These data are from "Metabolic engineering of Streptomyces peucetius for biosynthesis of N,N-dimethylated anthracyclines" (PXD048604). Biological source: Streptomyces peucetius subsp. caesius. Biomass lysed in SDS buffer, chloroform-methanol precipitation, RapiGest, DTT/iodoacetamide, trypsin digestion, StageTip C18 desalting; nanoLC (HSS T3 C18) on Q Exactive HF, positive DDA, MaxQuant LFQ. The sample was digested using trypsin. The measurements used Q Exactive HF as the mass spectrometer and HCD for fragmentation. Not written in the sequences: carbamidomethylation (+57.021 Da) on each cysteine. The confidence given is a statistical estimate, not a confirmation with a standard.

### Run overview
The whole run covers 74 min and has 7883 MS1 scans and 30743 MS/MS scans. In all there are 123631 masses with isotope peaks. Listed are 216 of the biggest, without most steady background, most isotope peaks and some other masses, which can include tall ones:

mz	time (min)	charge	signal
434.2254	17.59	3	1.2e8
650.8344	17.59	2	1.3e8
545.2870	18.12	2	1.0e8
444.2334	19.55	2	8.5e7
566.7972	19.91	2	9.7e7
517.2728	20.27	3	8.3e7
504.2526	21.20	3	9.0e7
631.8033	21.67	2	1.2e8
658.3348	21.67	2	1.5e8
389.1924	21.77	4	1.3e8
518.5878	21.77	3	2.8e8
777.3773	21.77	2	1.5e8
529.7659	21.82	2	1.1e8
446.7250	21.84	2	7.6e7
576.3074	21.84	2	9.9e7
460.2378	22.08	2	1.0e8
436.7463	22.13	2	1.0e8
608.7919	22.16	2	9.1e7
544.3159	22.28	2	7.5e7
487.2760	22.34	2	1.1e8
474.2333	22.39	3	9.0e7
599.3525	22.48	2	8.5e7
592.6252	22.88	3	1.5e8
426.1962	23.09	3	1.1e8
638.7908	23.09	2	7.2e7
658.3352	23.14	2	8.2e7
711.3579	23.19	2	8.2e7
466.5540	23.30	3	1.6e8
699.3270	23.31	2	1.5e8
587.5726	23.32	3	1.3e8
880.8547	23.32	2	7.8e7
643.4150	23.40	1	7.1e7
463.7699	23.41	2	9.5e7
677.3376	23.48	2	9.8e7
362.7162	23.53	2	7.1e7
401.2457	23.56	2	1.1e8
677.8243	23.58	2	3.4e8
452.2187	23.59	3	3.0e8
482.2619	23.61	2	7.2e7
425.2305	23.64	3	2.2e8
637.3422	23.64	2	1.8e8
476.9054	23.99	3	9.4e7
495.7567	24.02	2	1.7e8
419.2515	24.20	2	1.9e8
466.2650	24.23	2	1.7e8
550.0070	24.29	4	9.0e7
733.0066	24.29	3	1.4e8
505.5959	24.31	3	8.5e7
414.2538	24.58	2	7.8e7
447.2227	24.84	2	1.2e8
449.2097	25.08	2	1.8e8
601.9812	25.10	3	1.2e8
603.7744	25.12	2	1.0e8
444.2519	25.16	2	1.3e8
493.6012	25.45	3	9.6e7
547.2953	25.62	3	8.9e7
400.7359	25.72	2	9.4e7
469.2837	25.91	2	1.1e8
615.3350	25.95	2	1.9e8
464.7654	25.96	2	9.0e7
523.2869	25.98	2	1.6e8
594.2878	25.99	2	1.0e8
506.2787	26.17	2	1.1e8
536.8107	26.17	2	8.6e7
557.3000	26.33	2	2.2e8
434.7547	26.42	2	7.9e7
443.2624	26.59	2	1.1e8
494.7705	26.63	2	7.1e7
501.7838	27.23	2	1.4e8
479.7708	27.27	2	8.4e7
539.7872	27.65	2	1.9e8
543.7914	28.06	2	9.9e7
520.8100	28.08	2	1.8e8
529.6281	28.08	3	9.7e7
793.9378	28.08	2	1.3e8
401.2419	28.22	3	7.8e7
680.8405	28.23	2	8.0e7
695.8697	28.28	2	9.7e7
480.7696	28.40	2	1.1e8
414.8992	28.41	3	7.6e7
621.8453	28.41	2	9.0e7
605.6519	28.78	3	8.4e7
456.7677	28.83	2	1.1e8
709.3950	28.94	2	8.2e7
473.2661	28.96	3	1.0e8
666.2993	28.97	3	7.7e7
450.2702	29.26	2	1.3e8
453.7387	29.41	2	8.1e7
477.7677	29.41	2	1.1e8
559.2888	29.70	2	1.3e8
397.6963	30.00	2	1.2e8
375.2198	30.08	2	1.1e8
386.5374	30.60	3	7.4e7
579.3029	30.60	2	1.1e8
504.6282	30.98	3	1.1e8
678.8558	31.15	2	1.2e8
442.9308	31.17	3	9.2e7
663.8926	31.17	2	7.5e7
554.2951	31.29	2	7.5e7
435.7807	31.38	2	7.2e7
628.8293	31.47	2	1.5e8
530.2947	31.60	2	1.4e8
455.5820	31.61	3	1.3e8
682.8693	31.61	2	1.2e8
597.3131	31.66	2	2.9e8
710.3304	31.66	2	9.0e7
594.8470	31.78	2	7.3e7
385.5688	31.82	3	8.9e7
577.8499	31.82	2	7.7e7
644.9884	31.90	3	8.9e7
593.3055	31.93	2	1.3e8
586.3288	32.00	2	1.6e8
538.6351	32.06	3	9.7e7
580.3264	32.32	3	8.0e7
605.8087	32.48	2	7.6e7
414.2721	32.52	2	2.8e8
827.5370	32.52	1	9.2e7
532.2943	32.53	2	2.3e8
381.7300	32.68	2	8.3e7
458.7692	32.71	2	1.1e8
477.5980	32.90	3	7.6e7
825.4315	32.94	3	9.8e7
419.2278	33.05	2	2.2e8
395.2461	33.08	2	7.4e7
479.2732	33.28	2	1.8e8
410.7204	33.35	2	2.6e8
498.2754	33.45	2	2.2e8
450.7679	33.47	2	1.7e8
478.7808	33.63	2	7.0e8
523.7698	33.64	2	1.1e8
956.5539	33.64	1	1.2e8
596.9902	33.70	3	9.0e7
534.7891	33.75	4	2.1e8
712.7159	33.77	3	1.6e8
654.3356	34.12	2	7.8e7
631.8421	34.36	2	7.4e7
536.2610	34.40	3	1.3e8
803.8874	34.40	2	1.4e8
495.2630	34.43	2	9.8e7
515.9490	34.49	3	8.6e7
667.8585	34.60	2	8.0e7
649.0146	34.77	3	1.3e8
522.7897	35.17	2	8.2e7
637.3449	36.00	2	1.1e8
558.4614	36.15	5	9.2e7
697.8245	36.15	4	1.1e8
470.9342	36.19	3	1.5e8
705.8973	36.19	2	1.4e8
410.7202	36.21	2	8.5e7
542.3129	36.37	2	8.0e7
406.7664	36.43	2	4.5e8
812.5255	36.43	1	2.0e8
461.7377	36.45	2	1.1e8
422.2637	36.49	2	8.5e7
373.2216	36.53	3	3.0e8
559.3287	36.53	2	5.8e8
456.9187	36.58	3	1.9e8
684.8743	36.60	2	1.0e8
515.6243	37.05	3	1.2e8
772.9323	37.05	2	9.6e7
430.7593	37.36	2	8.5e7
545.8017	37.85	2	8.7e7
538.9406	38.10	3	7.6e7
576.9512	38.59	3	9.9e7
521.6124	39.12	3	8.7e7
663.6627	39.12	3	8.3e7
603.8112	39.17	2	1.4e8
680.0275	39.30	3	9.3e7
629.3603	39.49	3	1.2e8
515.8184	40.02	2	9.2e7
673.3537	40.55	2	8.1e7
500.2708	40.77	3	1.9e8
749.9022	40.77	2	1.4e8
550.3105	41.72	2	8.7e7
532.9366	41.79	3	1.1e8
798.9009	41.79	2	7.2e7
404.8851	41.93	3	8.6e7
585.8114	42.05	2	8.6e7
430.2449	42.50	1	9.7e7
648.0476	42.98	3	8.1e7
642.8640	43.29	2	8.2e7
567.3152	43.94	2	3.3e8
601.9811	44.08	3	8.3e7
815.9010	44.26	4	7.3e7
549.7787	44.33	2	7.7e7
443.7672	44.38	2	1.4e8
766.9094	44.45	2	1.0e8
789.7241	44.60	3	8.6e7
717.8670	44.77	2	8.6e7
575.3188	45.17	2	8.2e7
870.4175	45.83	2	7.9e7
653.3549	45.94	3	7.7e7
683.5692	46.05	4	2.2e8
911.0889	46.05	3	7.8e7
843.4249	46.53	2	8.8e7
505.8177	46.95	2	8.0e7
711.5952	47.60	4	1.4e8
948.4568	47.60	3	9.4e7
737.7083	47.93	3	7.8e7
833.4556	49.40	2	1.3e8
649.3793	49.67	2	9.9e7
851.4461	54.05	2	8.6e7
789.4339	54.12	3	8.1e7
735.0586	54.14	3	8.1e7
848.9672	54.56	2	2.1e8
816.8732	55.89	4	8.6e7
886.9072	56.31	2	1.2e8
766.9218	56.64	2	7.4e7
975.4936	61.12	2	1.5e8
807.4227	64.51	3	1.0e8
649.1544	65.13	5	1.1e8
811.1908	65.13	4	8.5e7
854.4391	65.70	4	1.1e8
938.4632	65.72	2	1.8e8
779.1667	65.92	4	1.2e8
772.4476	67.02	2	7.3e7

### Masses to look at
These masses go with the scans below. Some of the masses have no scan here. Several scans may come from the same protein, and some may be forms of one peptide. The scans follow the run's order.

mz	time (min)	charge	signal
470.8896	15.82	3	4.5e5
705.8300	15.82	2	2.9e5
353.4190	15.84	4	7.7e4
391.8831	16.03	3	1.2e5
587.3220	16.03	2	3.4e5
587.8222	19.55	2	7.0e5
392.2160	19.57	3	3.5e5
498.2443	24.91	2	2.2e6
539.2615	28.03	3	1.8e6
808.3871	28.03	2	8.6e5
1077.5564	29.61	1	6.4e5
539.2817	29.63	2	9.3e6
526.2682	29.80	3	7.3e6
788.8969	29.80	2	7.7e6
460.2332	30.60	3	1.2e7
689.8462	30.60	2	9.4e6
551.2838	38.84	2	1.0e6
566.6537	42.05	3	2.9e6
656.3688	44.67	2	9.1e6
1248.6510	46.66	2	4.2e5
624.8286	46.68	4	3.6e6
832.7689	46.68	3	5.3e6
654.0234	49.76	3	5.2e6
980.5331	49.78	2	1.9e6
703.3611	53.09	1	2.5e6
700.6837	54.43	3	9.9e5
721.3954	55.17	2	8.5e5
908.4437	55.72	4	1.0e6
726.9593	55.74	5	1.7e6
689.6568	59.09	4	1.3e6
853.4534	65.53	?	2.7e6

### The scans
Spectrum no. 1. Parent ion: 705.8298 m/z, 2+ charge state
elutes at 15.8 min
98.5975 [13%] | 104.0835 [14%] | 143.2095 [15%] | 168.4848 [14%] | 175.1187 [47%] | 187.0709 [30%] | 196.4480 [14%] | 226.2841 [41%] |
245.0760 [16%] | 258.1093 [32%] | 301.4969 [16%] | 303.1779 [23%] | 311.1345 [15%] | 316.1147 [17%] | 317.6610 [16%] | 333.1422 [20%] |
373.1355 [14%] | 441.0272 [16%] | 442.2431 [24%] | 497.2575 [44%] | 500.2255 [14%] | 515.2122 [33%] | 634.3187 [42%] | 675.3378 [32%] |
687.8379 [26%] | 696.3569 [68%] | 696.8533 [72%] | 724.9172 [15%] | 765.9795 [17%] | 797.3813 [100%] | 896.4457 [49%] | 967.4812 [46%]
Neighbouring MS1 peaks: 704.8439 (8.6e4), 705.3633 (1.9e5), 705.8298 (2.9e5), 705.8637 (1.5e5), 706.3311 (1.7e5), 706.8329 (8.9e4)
Likeliest peptide: ADEQAVYHGHQR [0.99]
From: WGR domain-containing protein (OGH68_25390, A0ABY6IBW6)
Peak assignments: {"y1 +R": 175.1187, "y2 +Q": 303.1779, "y4 +GH": 497.2575, "y5 +H": 634.3187, "y6 +Y": 797.3813, "y7 +V": 896.4457, "y8 +A": 967.4812, "b2 +AD": 187.0709, "b3 +E": 316.1147, "b5 +QA": 515.2122, "internal-DE": 245.0760, "internal-EQ": 258.1093, "internal-DEQ": 373.1355}

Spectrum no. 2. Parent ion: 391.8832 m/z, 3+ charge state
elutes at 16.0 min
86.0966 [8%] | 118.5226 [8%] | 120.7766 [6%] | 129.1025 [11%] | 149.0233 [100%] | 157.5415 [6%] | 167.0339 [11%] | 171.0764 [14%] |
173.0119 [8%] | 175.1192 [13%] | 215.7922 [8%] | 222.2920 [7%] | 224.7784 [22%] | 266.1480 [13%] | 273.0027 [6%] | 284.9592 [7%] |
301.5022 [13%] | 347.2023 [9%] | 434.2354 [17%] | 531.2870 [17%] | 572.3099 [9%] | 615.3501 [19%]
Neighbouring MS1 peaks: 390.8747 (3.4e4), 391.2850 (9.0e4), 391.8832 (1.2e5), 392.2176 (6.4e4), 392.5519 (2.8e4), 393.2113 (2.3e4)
Likeliest peptide: RQVTSAPSTAR [0.99]
From: WGR domain-containing protein (OGH68_25390, A0ABY6IBW6)
Peak assignments: {"y1 +R": 175.1192, "y3 +TA": 347.2023, "y4 +S": 434.2354, "y5 +P": 531.2870, "y5^2+": 266.1480, "b5": 572.3099}

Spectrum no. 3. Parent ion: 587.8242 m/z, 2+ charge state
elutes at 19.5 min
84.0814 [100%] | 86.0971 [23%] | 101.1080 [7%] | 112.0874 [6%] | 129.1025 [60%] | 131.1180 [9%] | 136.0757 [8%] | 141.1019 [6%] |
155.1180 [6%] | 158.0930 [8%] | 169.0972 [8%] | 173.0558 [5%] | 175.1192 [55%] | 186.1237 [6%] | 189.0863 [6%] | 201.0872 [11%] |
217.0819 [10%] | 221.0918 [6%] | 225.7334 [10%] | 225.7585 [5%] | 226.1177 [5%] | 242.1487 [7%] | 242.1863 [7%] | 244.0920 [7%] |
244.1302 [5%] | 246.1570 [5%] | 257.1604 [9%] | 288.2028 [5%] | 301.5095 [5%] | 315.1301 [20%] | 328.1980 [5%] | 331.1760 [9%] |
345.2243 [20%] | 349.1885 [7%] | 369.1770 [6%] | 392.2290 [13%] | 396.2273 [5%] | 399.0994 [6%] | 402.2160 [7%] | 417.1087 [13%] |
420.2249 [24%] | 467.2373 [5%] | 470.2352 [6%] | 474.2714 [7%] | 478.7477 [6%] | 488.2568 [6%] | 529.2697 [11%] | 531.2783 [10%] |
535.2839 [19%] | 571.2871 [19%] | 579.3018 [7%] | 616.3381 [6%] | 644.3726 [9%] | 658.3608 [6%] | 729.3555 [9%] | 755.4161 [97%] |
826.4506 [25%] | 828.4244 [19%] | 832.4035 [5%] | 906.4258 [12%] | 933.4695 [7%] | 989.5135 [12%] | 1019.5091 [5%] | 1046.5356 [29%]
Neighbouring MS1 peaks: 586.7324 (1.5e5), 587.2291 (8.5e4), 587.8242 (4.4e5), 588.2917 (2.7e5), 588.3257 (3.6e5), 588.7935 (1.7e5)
Likeliest peptide: KGYAPAVQGQR [0.99]
From: WGR domain-containing protein (OGH68_25390, A0ABY6IBW6)
Peak assignments: {"y1 +R": 175.1192, "y4 +QGQ": 488.2568, "y6 +AV": 658.3608, "y7 +P": 755.4161, "y8 +A": 826.4506, "y9 +Y": 989.5135, "y10 +G": 1046.5356, "b2 +KG": 186.1237, "b3 +Y": 349.1885, "b4 +A": 420.2249, "y1-NH3": 158.0930, "b2-NH3": 169.0972, "b3-H2O": 331.1760, "b4-H2O": 402.2160, "b6-NH3": 571.2871, "a1": 101.1080, "a4": 392.2290, "precursor-NH3^2+": 579.3018, "imm. K-NH3": 84.0814, "imm. R-NH3": 112.0874, "imm. Y": 136.0757}

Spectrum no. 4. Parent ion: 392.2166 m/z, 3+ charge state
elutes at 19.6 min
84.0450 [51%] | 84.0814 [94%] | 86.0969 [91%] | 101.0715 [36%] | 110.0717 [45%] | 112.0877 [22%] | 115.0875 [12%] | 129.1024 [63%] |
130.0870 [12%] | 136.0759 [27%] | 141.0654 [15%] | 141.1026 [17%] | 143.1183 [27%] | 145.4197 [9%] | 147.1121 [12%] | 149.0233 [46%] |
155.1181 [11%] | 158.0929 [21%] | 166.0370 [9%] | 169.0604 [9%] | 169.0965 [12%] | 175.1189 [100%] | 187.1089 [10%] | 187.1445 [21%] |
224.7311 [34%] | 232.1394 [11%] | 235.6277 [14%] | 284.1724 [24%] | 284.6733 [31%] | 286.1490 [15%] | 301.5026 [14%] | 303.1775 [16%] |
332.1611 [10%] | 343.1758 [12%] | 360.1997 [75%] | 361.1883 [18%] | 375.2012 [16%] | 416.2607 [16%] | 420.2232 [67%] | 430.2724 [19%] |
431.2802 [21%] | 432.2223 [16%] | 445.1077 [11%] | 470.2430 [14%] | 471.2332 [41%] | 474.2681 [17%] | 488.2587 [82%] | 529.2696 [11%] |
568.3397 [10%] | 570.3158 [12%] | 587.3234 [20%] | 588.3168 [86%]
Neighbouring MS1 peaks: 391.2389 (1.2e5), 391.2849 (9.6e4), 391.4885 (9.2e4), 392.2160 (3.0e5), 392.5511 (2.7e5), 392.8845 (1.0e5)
The same neutral mass as scan 3, at another charge and at about the same time. The peaks in common include scan 3's b4, y1 and y4.
Likeliest peptide: KGYAPAVQGQR [0.99]
From: WGR domain-containing protein (OGH68_25390, A0ABY6IBW6)
Peak assignments: {"y1 +R": 175.1189, "y2 +Q": 303.1775, "y3 +G": 360.1997, "y4 +Q": 488.2587, "y5 +V": 587.3234, "b4": 420.2232, "b6 +PA": 588.3168, "y1-NH3": 158.0929, "y2-NH3": 286.1490, "y3-NH3": 343.1758, "y4-NH3": 471.2332, "b2-NH3": 169.0965, "b3-NH3": 332.1611, "imm. Q-NH3": 84.0450, "imm. K-NH3": 84.0814, "imm. Q": 101.0715, "imm. R-NH3": 112.0877, "imm. Y": 136.0759}

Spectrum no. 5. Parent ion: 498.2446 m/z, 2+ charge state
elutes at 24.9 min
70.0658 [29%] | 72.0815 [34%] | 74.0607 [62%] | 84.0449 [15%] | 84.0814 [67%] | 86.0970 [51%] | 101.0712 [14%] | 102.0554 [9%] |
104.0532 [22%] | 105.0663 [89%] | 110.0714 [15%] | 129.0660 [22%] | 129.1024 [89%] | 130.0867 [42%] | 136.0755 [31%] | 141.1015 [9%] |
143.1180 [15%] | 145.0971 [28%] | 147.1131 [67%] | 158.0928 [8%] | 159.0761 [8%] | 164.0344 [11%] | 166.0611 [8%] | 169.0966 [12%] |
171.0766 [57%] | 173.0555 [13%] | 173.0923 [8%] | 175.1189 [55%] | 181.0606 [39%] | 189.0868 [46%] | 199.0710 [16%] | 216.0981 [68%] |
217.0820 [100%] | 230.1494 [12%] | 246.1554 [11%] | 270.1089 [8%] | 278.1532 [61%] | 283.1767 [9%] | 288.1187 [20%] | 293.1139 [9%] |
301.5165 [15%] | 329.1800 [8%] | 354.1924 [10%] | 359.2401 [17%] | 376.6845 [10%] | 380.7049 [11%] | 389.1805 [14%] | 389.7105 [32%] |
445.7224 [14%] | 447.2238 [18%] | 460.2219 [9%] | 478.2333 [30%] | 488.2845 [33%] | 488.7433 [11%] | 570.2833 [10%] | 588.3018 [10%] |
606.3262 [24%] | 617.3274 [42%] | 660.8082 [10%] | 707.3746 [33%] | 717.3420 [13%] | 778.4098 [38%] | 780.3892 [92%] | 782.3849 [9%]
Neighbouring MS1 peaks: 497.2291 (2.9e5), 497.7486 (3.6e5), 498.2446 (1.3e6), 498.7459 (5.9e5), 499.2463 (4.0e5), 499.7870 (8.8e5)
Likeliest peptide: SQYEELAR [0.99]
From: MarR family winged helix-turn-helix transcriptional regulator (OGH68_17745, A0ABY6IBA8)
Peak assignments: {"y1 +R": 175.1189, "y2 +A": 246.1554, "y3 +L": 359.2401, "y4 +E": 488.2845, "y5 +E": 617.3274, "y6 +Y": 780.3892, "b2 +SQ": 216.0981, "y1-NH3": 158.0928, "y7-H2O^2+": 445.7224, "b2-NH3": 199.0710, "imm. E-H2O": 84.0449, "imm. L/I": 86.0970, "imm. Q": 101.0712, "imm. E": 102.0554, "imm. Y": 136.0755}

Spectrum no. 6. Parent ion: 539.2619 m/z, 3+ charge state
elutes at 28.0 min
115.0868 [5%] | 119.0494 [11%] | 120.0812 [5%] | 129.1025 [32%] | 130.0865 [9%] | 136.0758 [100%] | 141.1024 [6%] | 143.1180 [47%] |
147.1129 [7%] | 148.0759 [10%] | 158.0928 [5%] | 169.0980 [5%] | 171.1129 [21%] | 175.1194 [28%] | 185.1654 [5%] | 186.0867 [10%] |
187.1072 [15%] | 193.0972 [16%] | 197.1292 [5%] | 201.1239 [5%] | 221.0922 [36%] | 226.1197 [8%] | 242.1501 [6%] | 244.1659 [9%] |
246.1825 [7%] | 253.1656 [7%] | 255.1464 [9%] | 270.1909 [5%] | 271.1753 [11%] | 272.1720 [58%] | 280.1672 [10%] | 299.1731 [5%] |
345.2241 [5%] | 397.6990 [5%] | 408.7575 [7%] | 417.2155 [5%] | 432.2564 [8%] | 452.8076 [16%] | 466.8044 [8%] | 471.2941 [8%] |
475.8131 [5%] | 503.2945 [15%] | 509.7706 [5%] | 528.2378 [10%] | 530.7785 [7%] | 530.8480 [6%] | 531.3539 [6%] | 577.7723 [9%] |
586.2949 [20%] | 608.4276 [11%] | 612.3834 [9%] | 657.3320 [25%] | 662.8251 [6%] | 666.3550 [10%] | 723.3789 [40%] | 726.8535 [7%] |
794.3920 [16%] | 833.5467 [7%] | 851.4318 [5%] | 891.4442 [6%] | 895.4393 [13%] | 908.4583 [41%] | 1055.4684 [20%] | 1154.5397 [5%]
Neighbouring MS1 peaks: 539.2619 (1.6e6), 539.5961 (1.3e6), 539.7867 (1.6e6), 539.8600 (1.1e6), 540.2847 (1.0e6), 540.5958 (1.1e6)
Likeliest peptide: YGAGLVCTHAGGAEPR [0.99]
Peak assignments: {"y1 +R": 175.1194, "y2 +P": 272.1720, "y6": 586.2949, "y7 +A": 657.3320, "y8 +H": 794.3920, "y8^2+": 397.6990, "y9 +T": 895.4393, "y10 +C": 1055.4684, "y10^2+": 528.2378, "y11 +V": 1154.5397, "y11^2+": 577.7723, "y13^2+ +GL": 662.8251, "y15^2+ +GA": 726.8535, "b2 +YG": 221.0922, "y1-NH3": 158.0928, "y2-NH3": 255.1464, "a2": 193.0972, "internal-GAG": 186.0867, "internal-AGL": 242.1501, "internal-GAGL": 299.1731, "imm. Y": 136.0758}
Probable second peptide in the scan: AVGQGYASGLR [z=2] - b2 171.1129, y3 345.2241, y4 432.2564, y5 503.2945, y6 666.3550, y7 723.3789, y8 851.4318, y9 908.4583

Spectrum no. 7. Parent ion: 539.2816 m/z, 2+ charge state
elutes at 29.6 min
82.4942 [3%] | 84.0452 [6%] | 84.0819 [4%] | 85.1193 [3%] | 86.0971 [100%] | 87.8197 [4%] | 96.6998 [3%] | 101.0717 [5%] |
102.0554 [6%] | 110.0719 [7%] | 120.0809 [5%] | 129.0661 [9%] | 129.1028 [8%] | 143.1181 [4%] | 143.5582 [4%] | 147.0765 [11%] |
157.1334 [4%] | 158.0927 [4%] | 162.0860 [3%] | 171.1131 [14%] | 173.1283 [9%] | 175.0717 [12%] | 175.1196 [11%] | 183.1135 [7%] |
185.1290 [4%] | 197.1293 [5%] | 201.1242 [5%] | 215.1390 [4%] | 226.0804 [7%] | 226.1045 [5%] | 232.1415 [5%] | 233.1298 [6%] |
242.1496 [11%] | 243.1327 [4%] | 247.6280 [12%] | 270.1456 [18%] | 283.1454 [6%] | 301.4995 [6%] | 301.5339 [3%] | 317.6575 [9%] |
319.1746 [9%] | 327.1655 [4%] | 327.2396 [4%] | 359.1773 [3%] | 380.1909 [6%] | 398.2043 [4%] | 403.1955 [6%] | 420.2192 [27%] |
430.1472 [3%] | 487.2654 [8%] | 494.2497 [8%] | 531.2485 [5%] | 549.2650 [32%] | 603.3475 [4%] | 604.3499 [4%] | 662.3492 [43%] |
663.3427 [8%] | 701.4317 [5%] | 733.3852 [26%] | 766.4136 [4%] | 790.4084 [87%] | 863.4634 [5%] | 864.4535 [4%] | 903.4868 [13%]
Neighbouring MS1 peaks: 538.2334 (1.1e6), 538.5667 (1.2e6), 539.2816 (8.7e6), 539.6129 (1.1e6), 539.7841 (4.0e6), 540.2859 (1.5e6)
Likeliest peptide: SSLGALETGSR [0.99]
Peak assignments: {"y1 +R": 175.1196, "y3 +GS": 319.1746, "y4 +T": 420.2192, "y5 +E": 549.2650, "y6 +L": 662.3492, "y7 +A": 733.3852, "y8 +G": 790.4084, "y9 +L": 903.4868, "b2 +SS": 175.0717, "y1-NH3": 158.0927, "y4-NH3": 403.1955, "y5-H2O": 531.2485, "b3-H2O": 270.1456, "b4-H2O": 327.1655, "b5-H2O": 398.2043, "a2": 147.0765, "internal-GA-CO": 101.0717, "internal-GA": 129.0661, "internal-LG-CO": 143.1181, "internal-AL-CO": 157.1334, "internal-LG": 171.1131, "internal-SL-CO": 173.1283, "internal-SL-H2O": 183.1135, "internal-AL": 185.1290, "internal-SL": 201.1242, "internal-LE-CO": 215.1390, "internal-LGA": 242.1496, "internal-LE": 243.1327, "imm. E-H2O": 84.0452, "imm. L/I": 86.0971, "imm. E": 102.0554}

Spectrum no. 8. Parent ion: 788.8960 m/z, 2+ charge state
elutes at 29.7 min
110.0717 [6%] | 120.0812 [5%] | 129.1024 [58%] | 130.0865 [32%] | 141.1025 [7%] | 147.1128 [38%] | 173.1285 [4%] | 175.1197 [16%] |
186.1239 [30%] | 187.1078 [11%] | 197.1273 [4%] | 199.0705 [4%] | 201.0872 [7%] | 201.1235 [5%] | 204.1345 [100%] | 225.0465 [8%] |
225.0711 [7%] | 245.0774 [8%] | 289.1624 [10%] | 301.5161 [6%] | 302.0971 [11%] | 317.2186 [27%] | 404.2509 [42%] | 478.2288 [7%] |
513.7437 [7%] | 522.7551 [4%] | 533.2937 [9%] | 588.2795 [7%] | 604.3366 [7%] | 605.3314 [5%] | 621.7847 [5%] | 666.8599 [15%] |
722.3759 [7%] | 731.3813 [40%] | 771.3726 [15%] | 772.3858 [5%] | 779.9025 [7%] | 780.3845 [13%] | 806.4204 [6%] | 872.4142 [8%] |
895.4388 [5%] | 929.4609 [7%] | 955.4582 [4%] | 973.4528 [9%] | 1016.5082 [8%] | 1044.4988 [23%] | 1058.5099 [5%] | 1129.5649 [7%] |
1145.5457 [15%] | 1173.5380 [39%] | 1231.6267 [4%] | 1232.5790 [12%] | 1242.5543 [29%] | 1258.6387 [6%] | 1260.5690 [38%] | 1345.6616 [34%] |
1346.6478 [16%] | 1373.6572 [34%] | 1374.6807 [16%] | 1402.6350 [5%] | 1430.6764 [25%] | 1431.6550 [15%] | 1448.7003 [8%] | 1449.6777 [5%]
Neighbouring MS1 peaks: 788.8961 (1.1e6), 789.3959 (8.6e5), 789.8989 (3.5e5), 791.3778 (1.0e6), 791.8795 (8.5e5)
Likeliest peptide: DEGIRAETTAESLGK [0.99]
Peak assignments: {"y1 +K": 147.1128, "y2 +G": 204.1345, "y3 +L": 317.2186, "y4 +S": 404.2509, "y5 +E": 533.2937, "y6 +A": 604.3366, "y8 +TT": 806.4204, "y13^2+": 666.8599, "y14^2+ +E": 731.3813, "b2 +DE": 245.0774, "b3 +G": 302.0971, "b8": 872.4142, "b9 +T": 973.4528, "b10 +A": 1044.4988, "b10^2+": 522.7551, "b11 +E": 1173.5380, "b12 +S": 1260.5690, "b13 +L": 1373.6572, "b14 +G": 1430.6764, "y1-H2O": 129.1024, "y1-NH3": 130.0865, "y2-H2O": 186.1239, "y2-NH3": 187.1078, "y14-H2O^2+": 722.3759, "b9-H2O^2+": 478.2288, "b10-H2O^2+": 513.7437, "b12-H2O": 1242.5543, "b12-H2O^2+": 621.7847, "a10": 1016.5082, "a11": 1145.5457, "a12": 1232.5790, "a13": 1345.6616, "precursor-NH3^2+": 780.3845, "internal-SL-CO": 173.1285, "internal-AE": 201.0872, "internal-SL": 201.1235}

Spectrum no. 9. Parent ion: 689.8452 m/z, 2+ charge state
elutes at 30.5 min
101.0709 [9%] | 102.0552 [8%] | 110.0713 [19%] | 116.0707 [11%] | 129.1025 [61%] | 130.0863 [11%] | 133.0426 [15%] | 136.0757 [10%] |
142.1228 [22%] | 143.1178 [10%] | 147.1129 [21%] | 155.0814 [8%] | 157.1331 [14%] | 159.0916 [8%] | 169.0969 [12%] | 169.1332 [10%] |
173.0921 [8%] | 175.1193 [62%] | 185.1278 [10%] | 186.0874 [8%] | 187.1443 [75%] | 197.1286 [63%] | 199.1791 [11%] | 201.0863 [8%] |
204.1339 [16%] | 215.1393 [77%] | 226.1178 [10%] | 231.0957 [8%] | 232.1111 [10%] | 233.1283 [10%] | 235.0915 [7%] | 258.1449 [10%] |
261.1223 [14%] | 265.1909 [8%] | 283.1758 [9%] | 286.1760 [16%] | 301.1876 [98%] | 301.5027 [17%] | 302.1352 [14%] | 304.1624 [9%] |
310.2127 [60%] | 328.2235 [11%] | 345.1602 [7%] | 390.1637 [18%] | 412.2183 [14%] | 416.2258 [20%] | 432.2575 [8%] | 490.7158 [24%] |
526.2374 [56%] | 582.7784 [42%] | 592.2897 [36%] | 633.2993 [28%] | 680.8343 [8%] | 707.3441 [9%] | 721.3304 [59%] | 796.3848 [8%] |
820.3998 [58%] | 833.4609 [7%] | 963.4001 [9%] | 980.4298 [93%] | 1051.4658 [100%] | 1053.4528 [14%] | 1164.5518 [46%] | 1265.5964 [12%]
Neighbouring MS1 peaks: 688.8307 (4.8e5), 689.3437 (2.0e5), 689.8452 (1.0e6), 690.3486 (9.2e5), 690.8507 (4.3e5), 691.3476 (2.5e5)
Likeliest peptide: ITLACVECKER [0.99]
From: Large ribosomal subunit protein bL33 (rpmG, A0ABY6I9W2)
Peak assignments: {"y1 +R": 175.1193, "y2 +E": 304.1624, "y3 +K": 432.2575, "y4 +C": 592.2897, "y5 +E": 721.3304, "y6 +V": 820.3998, "y7 +C": 980.4298, "y7^2+": 490.7158, "y8 +A": 1051.4658, "y8^2+": 526.2374, "y9 +L": 1164.5518, "y9^2+": 582.7784, "y10 +T": 1265.5964, "y10^2+": 633.2993, "b2 +IT": 215.1393, "b3 +L": 328.2235, "y7-NH3": 963.4001, "b2-H2O": 197.1286, "b3-H2O": 310.2127, "a2": 187.1443, "precursor-H2O^2+": 680.8343, "internal-LA-CO": 157.1331, "internal-LA": 185.1278, "internal-KE": 258.1449, "internal-TLA": 286.1760, "internal-LAC": 345.1602, "imm. E": 102.0552, "imm. C(cam)": 133.0426}

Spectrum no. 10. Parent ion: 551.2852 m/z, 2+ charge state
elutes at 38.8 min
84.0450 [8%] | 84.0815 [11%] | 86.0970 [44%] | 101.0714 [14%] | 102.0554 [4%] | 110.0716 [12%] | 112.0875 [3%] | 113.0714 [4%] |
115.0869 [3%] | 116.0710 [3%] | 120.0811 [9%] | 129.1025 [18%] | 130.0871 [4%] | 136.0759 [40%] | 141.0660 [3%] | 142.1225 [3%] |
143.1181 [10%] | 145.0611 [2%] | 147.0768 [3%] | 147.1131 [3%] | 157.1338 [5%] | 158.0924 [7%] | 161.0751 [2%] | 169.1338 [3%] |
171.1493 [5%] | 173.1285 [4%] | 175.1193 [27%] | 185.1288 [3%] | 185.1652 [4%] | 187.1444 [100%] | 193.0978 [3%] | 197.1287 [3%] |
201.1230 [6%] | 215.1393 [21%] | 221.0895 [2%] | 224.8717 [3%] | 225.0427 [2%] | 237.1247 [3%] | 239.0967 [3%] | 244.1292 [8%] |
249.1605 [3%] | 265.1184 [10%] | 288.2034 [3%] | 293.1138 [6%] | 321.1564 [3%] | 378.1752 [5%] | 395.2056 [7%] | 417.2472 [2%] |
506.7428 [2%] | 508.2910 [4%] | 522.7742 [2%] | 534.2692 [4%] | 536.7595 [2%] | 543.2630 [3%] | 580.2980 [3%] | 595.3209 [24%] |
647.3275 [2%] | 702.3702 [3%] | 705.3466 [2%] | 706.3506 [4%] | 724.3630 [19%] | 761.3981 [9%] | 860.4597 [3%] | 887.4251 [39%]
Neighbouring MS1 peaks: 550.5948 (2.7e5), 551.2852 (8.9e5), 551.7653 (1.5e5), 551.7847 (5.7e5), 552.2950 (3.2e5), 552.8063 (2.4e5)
Likeliest peptide: TLYESLGYR [0.99]
From: GNAT family N-acetyltransferase (OGH68_06370, A0ABY6I2C4)
Peak assignments: {"y1 +R": 175.1193, "y3 +GY": 395.2056, "y4 +L": 508.2910, "y5 +S": 595.3209, "y6 +E": 724.3630, "y7 +Y": 887.4251, "b2 +TL": 215.1393, "y1-NH3": 158.0924, "y2-NH3": 321.1564, "y3-NH3": 378.1752, "y6-H2O": 706.3506, "b2-H2O": 197.1287, "a2": 187.1444, "internal-SL-CO": 173.1285, "internal-SL": 201.1230, "internal-YE-CO": 265.1184, "internal-YE": 293.1138, "imm. E-H2O": 84.0450, "imm. L/I": 86.0970, "imm. E": 102.0554, "imm. R-NH3": 112.0875, "imm. Y": 136.0759}

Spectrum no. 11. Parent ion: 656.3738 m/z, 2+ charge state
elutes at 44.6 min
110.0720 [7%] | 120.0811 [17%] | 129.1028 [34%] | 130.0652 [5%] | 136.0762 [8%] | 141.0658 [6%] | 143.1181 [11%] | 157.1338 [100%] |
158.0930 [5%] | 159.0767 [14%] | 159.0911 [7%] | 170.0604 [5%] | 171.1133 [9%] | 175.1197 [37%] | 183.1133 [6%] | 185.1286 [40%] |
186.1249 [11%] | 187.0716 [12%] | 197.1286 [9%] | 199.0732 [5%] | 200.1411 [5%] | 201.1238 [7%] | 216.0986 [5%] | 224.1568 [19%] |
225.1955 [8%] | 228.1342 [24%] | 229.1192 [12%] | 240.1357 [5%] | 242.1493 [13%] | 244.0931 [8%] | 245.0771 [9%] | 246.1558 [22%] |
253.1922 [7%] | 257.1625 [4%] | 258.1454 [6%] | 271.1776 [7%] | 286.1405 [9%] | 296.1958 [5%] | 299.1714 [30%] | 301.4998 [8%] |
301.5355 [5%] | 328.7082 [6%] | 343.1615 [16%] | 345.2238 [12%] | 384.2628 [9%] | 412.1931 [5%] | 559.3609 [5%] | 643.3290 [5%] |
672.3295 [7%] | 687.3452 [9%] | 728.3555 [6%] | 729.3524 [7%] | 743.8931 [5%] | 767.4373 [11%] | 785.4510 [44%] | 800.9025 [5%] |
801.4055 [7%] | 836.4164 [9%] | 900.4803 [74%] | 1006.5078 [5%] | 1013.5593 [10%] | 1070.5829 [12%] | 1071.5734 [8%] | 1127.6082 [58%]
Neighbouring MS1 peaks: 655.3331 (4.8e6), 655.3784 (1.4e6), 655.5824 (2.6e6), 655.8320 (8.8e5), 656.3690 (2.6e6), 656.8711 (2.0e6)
Likeliest peptide: ALGGLDEPTLVAR [0.90]
Peak assignments: {"y1 +R": 175.1197, "y2 +A": 246.1558, "y3 +V": 345.2238, "y5 +TL": 559.3609, "y6^2+ +P": 328.7082, "y7 +E": 785.4510, "y8 +D": 900.4803, "y9 +L": 1013.5593, "y10 +G": 1070.5829, "y11 +G": 1127.6082, "b2 +AL": 185.1286, "b3 +G": 242.1493, "b4 +G": 299.1714, "y1-NH3": 158.0930, "y7-H2O": 767.4373, "b9-H2O": 836.4164, "a2": 157.1338, "a4": 271.1776, "internal-LG-CO": 143.1181, "internal-LG": 171.1133, "internal-LD-CO": 201.1238, "internal-LGG": 228.1342, "internal-LD": 229.1192, "internal-DE": 245.0771, "internal-GLD": 286.1405, "internal-GGLD": 343.1615}

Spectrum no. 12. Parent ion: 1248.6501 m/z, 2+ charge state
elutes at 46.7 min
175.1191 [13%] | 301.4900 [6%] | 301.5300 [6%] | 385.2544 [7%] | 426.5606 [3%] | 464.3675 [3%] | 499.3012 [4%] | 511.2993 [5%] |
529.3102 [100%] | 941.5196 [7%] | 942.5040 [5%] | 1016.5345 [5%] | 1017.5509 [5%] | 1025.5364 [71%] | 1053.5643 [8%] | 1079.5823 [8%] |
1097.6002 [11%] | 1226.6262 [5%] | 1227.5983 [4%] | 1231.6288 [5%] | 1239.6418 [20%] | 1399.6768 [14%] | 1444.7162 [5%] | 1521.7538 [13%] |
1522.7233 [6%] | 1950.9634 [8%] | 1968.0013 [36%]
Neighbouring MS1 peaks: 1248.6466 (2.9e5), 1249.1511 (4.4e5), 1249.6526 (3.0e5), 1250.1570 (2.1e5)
Likeliest peptide: AFLDHGVTLVGSSDRPVTDGSPLR [0.90]
Peak assignments: {"y1 +R": 175.1191, "y3 +PL": 385.2544, "y5 +GS": 529.3102, "y9": 941.5196, "y10 +R": 1097.6002, "y20^2+": 1025.5364, "b10": 1053.5643, "b14": 1399.6768, "b19": 1968.0013, "y5-H2O": 511.2993, "y10-H2O": 1079.5823, "y20-H2O^2+": 1016.5345, "b19-NH3": 1950.9634, "precursor-H2O^2+": 1239.6418}

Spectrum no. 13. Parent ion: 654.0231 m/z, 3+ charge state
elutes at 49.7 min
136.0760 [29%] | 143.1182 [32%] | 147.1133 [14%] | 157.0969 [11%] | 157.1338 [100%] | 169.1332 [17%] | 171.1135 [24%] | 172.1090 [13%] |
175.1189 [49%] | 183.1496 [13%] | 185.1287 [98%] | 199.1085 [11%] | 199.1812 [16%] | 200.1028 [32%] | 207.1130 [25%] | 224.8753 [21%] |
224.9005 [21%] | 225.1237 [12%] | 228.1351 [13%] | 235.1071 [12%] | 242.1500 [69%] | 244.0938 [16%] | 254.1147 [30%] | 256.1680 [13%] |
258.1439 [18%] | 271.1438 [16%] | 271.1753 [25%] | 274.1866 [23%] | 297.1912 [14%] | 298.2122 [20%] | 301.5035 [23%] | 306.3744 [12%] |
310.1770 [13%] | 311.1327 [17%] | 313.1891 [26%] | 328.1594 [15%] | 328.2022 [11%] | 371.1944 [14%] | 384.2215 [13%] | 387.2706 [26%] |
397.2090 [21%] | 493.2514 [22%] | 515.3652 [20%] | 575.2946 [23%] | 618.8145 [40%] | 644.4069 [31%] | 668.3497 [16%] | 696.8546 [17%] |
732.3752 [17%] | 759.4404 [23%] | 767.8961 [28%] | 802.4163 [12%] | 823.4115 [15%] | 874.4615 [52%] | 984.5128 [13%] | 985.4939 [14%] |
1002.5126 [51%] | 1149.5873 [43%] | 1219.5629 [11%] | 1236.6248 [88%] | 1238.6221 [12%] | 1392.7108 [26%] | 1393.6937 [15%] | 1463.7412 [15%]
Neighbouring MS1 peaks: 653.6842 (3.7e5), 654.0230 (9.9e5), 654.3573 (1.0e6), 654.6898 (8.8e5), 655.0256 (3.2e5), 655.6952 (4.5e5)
Likeliest peptide: ALLQAAGVSFQDDEKLVR [0.99]
Peak assignments: {"y1 +R": 175.1189, "y2 +V": 274.1866, "y3 +L": 387.2706, "y4 +K": 515.3652, "y5 +E": 644.4069, "y6 +D": 759.4404, "y7 +D": 874.4615, "y8 +Q": 1002.5126, "y9 +F": 1149.5873, "y9^2+": 575.2946, "y10 +S": 1236.6248, "y10^2+": 618.8145, "y11^2+ +V": 668.3497, "y12 +G": 1392.7108, "y12^2+": 696.8546, "y13 +A": 1463.7412, "y13^2+": 732.3752, "y14^2+ +A": 767.8961, "b2 +AL": 185.1287, "b3 +L": 298.2122, "y8-H2O": 984.5128, "y8-NH3": 985.4939, "y8-NH3^2+": 493.2514, "y15-NH3^2+": 823.4115, "a2": 157.1338, "internal-GV": 157.0969, "internal-QA-CO": 172.1090, "internal-QA": 200.1028, "internal-SF-CO": 207.1130, "internal-AGV": 228.1351, "internal-SF": 235.1071, "internal-LQ": 242.1500, "internal-QD": 244.0938, "internal-EK": 258.1439, "internal-LQA": 313.1891, "internal-QAAG": 328.1594, "internal-LQAA": 384.2215}

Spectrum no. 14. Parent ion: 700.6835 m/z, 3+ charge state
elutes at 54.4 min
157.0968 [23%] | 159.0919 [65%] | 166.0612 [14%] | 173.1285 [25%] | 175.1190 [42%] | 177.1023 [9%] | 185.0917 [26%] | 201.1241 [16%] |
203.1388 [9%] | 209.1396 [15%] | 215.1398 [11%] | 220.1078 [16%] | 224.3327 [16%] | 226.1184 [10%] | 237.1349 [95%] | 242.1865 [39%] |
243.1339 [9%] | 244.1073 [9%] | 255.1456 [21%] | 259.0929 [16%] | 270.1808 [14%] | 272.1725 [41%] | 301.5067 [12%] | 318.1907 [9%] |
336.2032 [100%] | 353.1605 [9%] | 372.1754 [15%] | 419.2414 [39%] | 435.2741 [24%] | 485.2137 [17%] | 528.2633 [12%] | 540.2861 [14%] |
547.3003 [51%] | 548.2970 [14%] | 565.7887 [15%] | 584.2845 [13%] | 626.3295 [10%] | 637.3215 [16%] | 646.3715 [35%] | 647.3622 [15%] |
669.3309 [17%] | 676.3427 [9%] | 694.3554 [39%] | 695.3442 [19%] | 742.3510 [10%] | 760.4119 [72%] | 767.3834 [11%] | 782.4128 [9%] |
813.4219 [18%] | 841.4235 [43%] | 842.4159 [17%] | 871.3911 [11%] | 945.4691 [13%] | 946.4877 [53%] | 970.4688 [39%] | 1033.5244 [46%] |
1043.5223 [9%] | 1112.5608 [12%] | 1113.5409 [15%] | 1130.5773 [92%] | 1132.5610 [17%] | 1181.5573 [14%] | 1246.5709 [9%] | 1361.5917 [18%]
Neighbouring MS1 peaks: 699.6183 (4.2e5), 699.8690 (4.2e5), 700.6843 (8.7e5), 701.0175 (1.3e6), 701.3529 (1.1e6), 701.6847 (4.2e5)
Likeliest peptide: VHVVSDGFEPSWNVQFPR [0.99]
From: WGR domain-containing protein (OGH68_25390, A0ABY6IBW6)
Peak assignments: {"y1 +R": 175.1190, "y2 +P": 272.1725, "y3 +F": 419.2414, "y4 +Q": 547.3003, "y5 +V": 646.3715, "y6 +N": 760.4119, "y7 +W": 946.4877, "y8 +S": 1033.5244, "y9 +P": 1130.5773, "y9^2+": 565.7887, "b2 +VH": 237.1349, "b3 +V": 336.2032, "b4 +V": 435.2741, "b7 +SDG": 694.3554, "b8 +F": 841.4235, "b9 +E": 970.4688, "y2-NH3": 255.1456, "y9-H2O": 1112.5608, "y9-NH3": 1113.5409, "y11-NH3^2+": 695.3442, "b3-H2O": 318.1907, "b7-H2O": 676.3427, "a2": 209.1396, "a8": 813.4219, "internal-PS-CO": 157.0968, "internal-PS": 185.0917, "internal-PSWN": 485.2137, "internal-PSWNV": 584.2845, "imm. W": 159.0919}

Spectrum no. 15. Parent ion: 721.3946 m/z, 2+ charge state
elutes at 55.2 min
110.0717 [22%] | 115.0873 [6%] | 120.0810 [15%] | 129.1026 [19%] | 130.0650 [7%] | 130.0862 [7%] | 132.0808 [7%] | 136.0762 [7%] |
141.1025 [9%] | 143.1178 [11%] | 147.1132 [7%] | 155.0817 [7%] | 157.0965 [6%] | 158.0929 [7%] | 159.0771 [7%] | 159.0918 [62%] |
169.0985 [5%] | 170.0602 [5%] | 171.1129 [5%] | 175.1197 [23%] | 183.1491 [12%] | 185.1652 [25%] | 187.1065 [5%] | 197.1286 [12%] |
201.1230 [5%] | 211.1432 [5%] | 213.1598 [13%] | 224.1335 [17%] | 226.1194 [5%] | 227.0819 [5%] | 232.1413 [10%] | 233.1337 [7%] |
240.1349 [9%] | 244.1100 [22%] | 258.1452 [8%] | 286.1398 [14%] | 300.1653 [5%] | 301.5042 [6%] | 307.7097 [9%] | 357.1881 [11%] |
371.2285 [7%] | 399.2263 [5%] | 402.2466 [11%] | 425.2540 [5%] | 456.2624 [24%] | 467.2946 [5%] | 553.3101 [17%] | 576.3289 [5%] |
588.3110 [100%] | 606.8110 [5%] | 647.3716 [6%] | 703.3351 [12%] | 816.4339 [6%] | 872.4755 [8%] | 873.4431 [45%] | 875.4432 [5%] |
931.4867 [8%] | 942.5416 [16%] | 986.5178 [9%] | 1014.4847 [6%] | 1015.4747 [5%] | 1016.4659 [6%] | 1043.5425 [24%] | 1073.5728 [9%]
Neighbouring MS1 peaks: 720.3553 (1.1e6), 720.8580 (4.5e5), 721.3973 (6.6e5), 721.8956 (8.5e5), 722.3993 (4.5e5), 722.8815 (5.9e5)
Likeliest peptide: VLWGIGIDPNTTR [0.99]
Peak assignments: {"y1 +R": 175.1197, "y5": 588.3110, "y6 +D": 703.3351, "y7 +I": 816.4339, "y8 +G": 873.4431, "y9 +I": 986.5178, "y10 +G": 1043.5425, "b2 +VL": 213.1598, "b4 +WG": 456.2624, "y1-NH3": 158.0929, "y11-NH3^2+": 606.8110, "a2": 185.1652, "internal-GI-CO": 143.1178, "internal-GI": 171.1129, "internal-WG": 244.1100, "internal-GID": 286.1398, "internal-IGID": 399.2263, "imm. W": 159.0918}

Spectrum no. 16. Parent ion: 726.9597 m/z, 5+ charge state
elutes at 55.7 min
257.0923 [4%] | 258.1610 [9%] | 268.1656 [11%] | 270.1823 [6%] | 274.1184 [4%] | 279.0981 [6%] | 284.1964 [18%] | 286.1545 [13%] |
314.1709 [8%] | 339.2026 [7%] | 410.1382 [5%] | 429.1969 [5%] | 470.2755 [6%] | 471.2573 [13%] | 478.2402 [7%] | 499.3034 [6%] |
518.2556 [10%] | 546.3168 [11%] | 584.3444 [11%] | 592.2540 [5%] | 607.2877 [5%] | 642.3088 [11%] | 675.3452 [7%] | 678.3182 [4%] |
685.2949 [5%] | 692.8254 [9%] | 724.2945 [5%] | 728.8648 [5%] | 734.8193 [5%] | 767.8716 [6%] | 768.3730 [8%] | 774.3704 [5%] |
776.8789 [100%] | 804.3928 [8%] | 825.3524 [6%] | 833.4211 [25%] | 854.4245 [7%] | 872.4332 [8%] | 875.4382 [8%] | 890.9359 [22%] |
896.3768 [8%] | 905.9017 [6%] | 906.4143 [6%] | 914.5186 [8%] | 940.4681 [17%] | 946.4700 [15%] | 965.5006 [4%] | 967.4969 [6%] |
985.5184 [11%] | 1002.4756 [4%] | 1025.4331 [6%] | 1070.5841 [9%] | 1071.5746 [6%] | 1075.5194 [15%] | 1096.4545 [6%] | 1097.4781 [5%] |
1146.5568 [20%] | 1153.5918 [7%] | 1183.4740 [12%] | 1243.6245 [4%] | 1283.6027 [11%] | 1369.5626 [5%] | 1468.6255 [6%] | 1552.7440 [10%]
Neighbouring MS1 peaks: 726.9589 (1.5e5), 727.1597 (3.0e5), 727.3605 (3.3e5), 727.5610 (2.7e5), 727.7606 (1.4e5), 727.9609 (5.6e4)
Likeliest peptide: ALVWSAEATKGEMYDVVDIPATHAEAAEEWRGK [0.99]
Peak assignments: {"y4": 546.3168, "y5 +E": 675.3452, "y6 +E": 804.3928, "y7 +A": 875.4382, "y8 +A": 946.4700, "y9 +E": 1075.5194, "y10 +A": 1146.5568, "y11 +H": 1283.6027, "y11^2+": 642.3088, "y12^2+ +T": 692.8254, "y14 +PA": 1552.7440, "y14^2+": 776.8789, "y14^3+": 518.2556, "y15^2+ +I": 833.4211, "y16^2+ +D": 890.9359, "y17^2+ +V": 940.4681, "b3 +ALV": 284.1964, "b4 +W": 470.2755, "b12": 1243.6245, "y14-H2O^2+": 767.8716, "y14-NH3^2+": 768.3730, "internal-VW-CO": 258.1610, "internal-WS": 274.1184, "internal-YD": 279.0981, "internal-VW": 286.1545, "internal-DVV": 314.1709, "internal-MYD": 410.1382, "internal-DVVD": 429.1969, "internal-PATHA": 478.2402}

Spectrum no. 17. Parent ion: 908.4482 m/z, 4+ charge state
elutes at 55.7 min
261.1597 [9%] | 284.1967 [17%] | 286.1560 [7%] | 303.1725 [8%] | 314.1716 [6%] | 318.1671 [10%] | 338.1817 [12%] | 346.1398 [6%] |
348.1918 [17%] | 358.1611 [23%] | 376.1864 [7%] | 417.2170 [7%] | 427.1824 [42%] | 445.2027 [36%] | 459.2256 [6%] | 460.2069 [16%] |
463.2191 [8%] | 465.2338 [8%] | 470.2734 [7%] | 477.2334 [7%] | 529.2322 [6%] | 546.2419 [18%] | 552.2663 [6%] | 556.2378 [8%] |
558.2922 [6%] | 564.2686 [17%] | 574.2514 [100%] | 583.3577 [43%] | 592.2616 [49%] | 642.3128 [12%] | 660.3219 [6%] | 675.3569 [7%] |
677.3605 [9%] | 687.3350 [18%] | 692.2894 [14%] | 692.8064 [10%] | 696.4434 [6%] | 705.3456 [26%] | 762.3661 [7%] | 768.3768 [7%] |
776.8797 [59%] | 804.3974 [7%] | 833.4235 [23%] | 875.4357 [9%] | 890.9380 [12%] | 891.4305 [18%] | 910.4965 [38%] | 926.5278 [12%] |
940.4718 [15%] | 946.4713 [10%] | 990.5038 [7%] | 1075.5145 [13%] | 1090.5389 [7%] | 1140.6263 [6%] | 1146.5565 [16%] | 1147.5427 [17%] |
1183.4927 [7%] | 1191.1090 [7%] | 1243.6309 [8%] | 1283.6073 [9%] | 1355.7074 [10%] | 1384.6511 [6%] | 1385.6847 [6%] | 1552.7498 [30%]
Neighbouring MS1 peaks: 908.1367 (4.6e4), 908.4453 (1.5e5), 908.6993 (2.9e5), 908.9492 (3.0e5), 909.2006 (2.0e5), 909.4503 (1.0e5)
The same neutral mass as scan 16, at another charge and at about the same time. Recurring here: that scan's y10, y11, y11^2+, y14, y14^2+, y15^2+, y16^2+ and y17^2+.
Likeliest peptide: ALVWSAEATKGEMYDVVDIPATHAEAAEEWRGK [0.90]
Peak assignments: {"y5": 675.3569, "y5^2+": 338.1817, "y6 +E": 804.3974, "y7 +A": 875.4357, "y8 +A": 946.4713, "y9 +E": 1075.5145, "y10 +A": 1146.5565, "y11 +H": 1283.6073, "y11^2+": 642.3128, "y12 +T": 1384.6511, "y14 +PA": 1552.7498, "y14^2+": 776.8797, "y15^2+ +I": 833.4235, "y16^2+ +D": 890.9380, "y17^2+ +V": 940.4718, "b3 +ALV": 284.1967, "b4 +W": 470.2734, "b12": 1243.6309, "y8-NH3^2+": 465.2338, "y14-NH3^2+": 768.3768, "internal-DVV": 314.1716, "internal-YDVV": 477.2334}

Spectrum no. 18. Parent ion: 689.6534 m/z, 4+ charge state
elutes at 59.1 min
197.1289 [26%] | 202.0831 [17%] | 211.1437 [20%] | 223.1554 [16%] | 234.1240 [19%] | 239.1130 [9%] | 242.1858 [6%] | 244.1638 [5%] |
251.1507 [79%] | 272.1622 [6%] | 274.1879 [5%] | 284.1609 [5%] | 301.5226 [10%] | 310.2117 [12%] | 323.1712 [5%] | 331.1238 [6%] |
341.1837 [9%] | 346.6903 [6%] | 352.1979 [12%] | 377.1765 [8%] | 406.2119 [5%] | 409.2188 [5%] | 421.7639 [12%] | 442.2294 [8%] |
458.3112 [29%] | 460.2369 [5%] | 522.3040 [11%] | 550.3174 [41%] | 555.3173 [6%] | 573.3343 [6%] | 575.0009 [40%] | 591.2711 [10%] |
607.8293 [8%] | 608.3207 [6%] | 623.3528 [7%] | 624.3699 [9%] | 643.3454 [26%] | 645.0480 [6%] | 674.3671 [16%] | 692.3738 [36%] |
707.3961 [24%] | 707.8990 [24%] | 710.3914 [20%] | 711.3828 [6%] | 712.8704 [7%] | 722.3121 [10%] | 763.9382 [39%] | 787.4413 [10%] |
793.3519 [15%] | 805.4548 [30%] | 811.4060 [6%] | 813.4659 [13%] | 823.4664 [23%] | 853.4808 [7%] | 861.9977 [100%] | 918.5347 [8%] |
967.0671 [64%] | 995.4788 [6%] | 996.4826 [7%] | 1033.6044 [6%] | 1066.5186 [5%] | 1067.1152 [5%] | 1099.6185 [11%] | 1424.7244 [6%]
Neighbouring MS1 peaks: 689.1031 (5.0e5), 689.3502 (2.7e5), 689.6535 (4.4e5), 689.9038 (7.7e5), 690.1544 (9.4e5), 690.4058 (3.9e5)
Likeliest peptide: LHTGITSIPLPVLKADAGELRDVALR [0.99]
Peak assignments: {"y4": 458.3112, "y5 +D": 573.3343, "y7^2+ +LR": 421.7639, "y10 +AGE": 1099.6185, "y10^2+": 550.3174, "y11^2+ +D": 607.8293, "y12^2+ +A": 643.3454, "y13^2+ +K": 707.3961, "y14^2+ +L": 763.9382, "y15^2+ +V": 813.4659, "y16^2+ +P": 861.9977, "y16^3+": 575.0009, "y17^2+ +L": 918.5347, "y18^2+ +P": 967.0671, "y18^3+": 645.0480, "y20^2+ +SI": 1067.1152, "b2 +LH": 251.1507, "b3 +T": 352.1979, "b4 +G": 409.2188, "b5 +I": 522.3040, "b6 +T": 623.3528, "b7 +S": 710.3914, "b8 +I": 823.4664, "b10 +PL": 1033.6044, "y16-NH3^2+": 853.4808, "b7-H2O": 692.3738, "b7-H2O^2+": 346.6903, "b8-H2O": 805.4548, "a2": 223.1554, "internal-PV": 197.1289, "internal-IP": 211.1437, "internal-HT": 239.1130, "internal-LK": 242.1858, "internal-TGI": 272.1622, "internal-LPV": 310.2117, "internal-PVLKAD": 624.3699, "y13^2+ M+1": 707.8990}
Probable second peptide in the scan: ASFDAELAEGPALAMVDSDR [z=3] - y3 377.1765, y5 591.2711, y6 722.3121, y7 793.3519

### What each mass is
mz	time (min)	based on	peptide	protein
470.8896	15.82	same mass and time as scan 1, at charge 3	ADEQAVYHGHQR	WGR domain-containing protein (A0ABY6IBW6)
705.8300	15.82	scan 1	ADEQAVYHGHQR	WGR domain-containing protein (A0ABY6IBW6)
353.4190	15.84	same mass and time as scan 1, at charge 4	ADEQAVYHGHQR	WGR domain-containing protein (A0ABY6IBW6)
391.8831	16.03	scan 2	RQVTSAPSTAR	WGR domain-containing protein (A0ABY6IBW6)
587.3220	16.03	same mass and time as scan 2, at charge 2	RQVTSAPSTAR	WGR domain-containing protein (A0ABY6IBW6)
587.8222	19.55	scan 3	KGYAPAVQGQR	WGR domain-containing protein (A0ABY6IBW6)
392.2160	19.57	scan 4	KGYAPAVQGQR	WGR domain-containing protein (A0ABY6IBW6)
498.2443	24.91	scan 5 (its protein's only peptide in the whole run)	SQYEELAR	MarR family winged helix-turn-helix transcriptional regulator (A0ABY6IBA8) (rests on one peptide)
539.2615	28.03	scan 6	YGAGLVCTHAGGAEPR	-
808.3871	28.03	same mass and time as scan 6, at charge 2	YGAGLVCTHAGGAEPR	-
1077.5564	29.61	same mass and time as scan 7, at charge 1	SSLGALETGSR	-
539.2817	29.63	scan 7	SSLGALETGSR	-
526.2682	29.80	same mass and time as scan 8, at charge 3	DEGIRAETTAESLGK	-
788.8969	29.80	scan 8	DEGIRAETTAESLGK	-
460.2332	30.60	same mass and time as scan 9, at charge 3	ITLACVECKER	rpmG
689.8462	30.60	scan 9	ITLACVECKER	rpmG
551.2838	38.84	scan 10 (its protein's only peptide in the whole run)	TLYESLGYR	GNAT family N-acetyltransferase (A0ABY6I2C4) (rests on one peptide)
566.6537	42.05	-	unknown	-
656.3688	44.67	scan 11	ALGGLDEPTLVAR	-
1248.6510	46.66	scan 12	AFLDHGVTLVGSSDRPVTDGSPLR	-
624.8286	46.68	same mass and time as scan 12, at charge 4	AFLDHGVTLVGSSDRPVTDGSPLR	-
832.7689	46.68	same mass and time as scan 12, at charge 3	AFLDHGVTLVGSSDRPVTDGSPLR	-
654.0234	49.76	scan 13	ALLQAAGVSFQDDEKLVR	-
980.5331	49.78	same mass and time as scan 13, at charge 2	ALLQAAGVSFQDDEKLVR	-
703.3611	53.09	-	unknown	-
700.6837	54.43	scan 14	VHVVSDGFEPSWNVQFPR	WGR domain-containing protein (A0ABY6IBW6)
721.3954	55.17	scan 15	VLWGIGIDPNTTR	-
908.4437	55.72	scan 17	ALVWSAEATKGEMYDVVDIPATHAEAAEEWRGK	-
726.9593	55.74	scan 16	ALVWSAEATKGEMYDVVDIPATHAEAAEEWRGK	-
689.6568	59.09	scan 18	LHTGITSIPLPVLKADAGELRDVALR	-
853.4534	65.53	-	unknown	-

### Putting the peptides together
- Scans 1, 2, 3, 4 and 14: 4 peptides of WGR domain-containing protein (OGH68_25390, A0ABY6IBW6). These scans cover residues 68-78, 86-96, 232-243 and 430-447 of its 479 residues.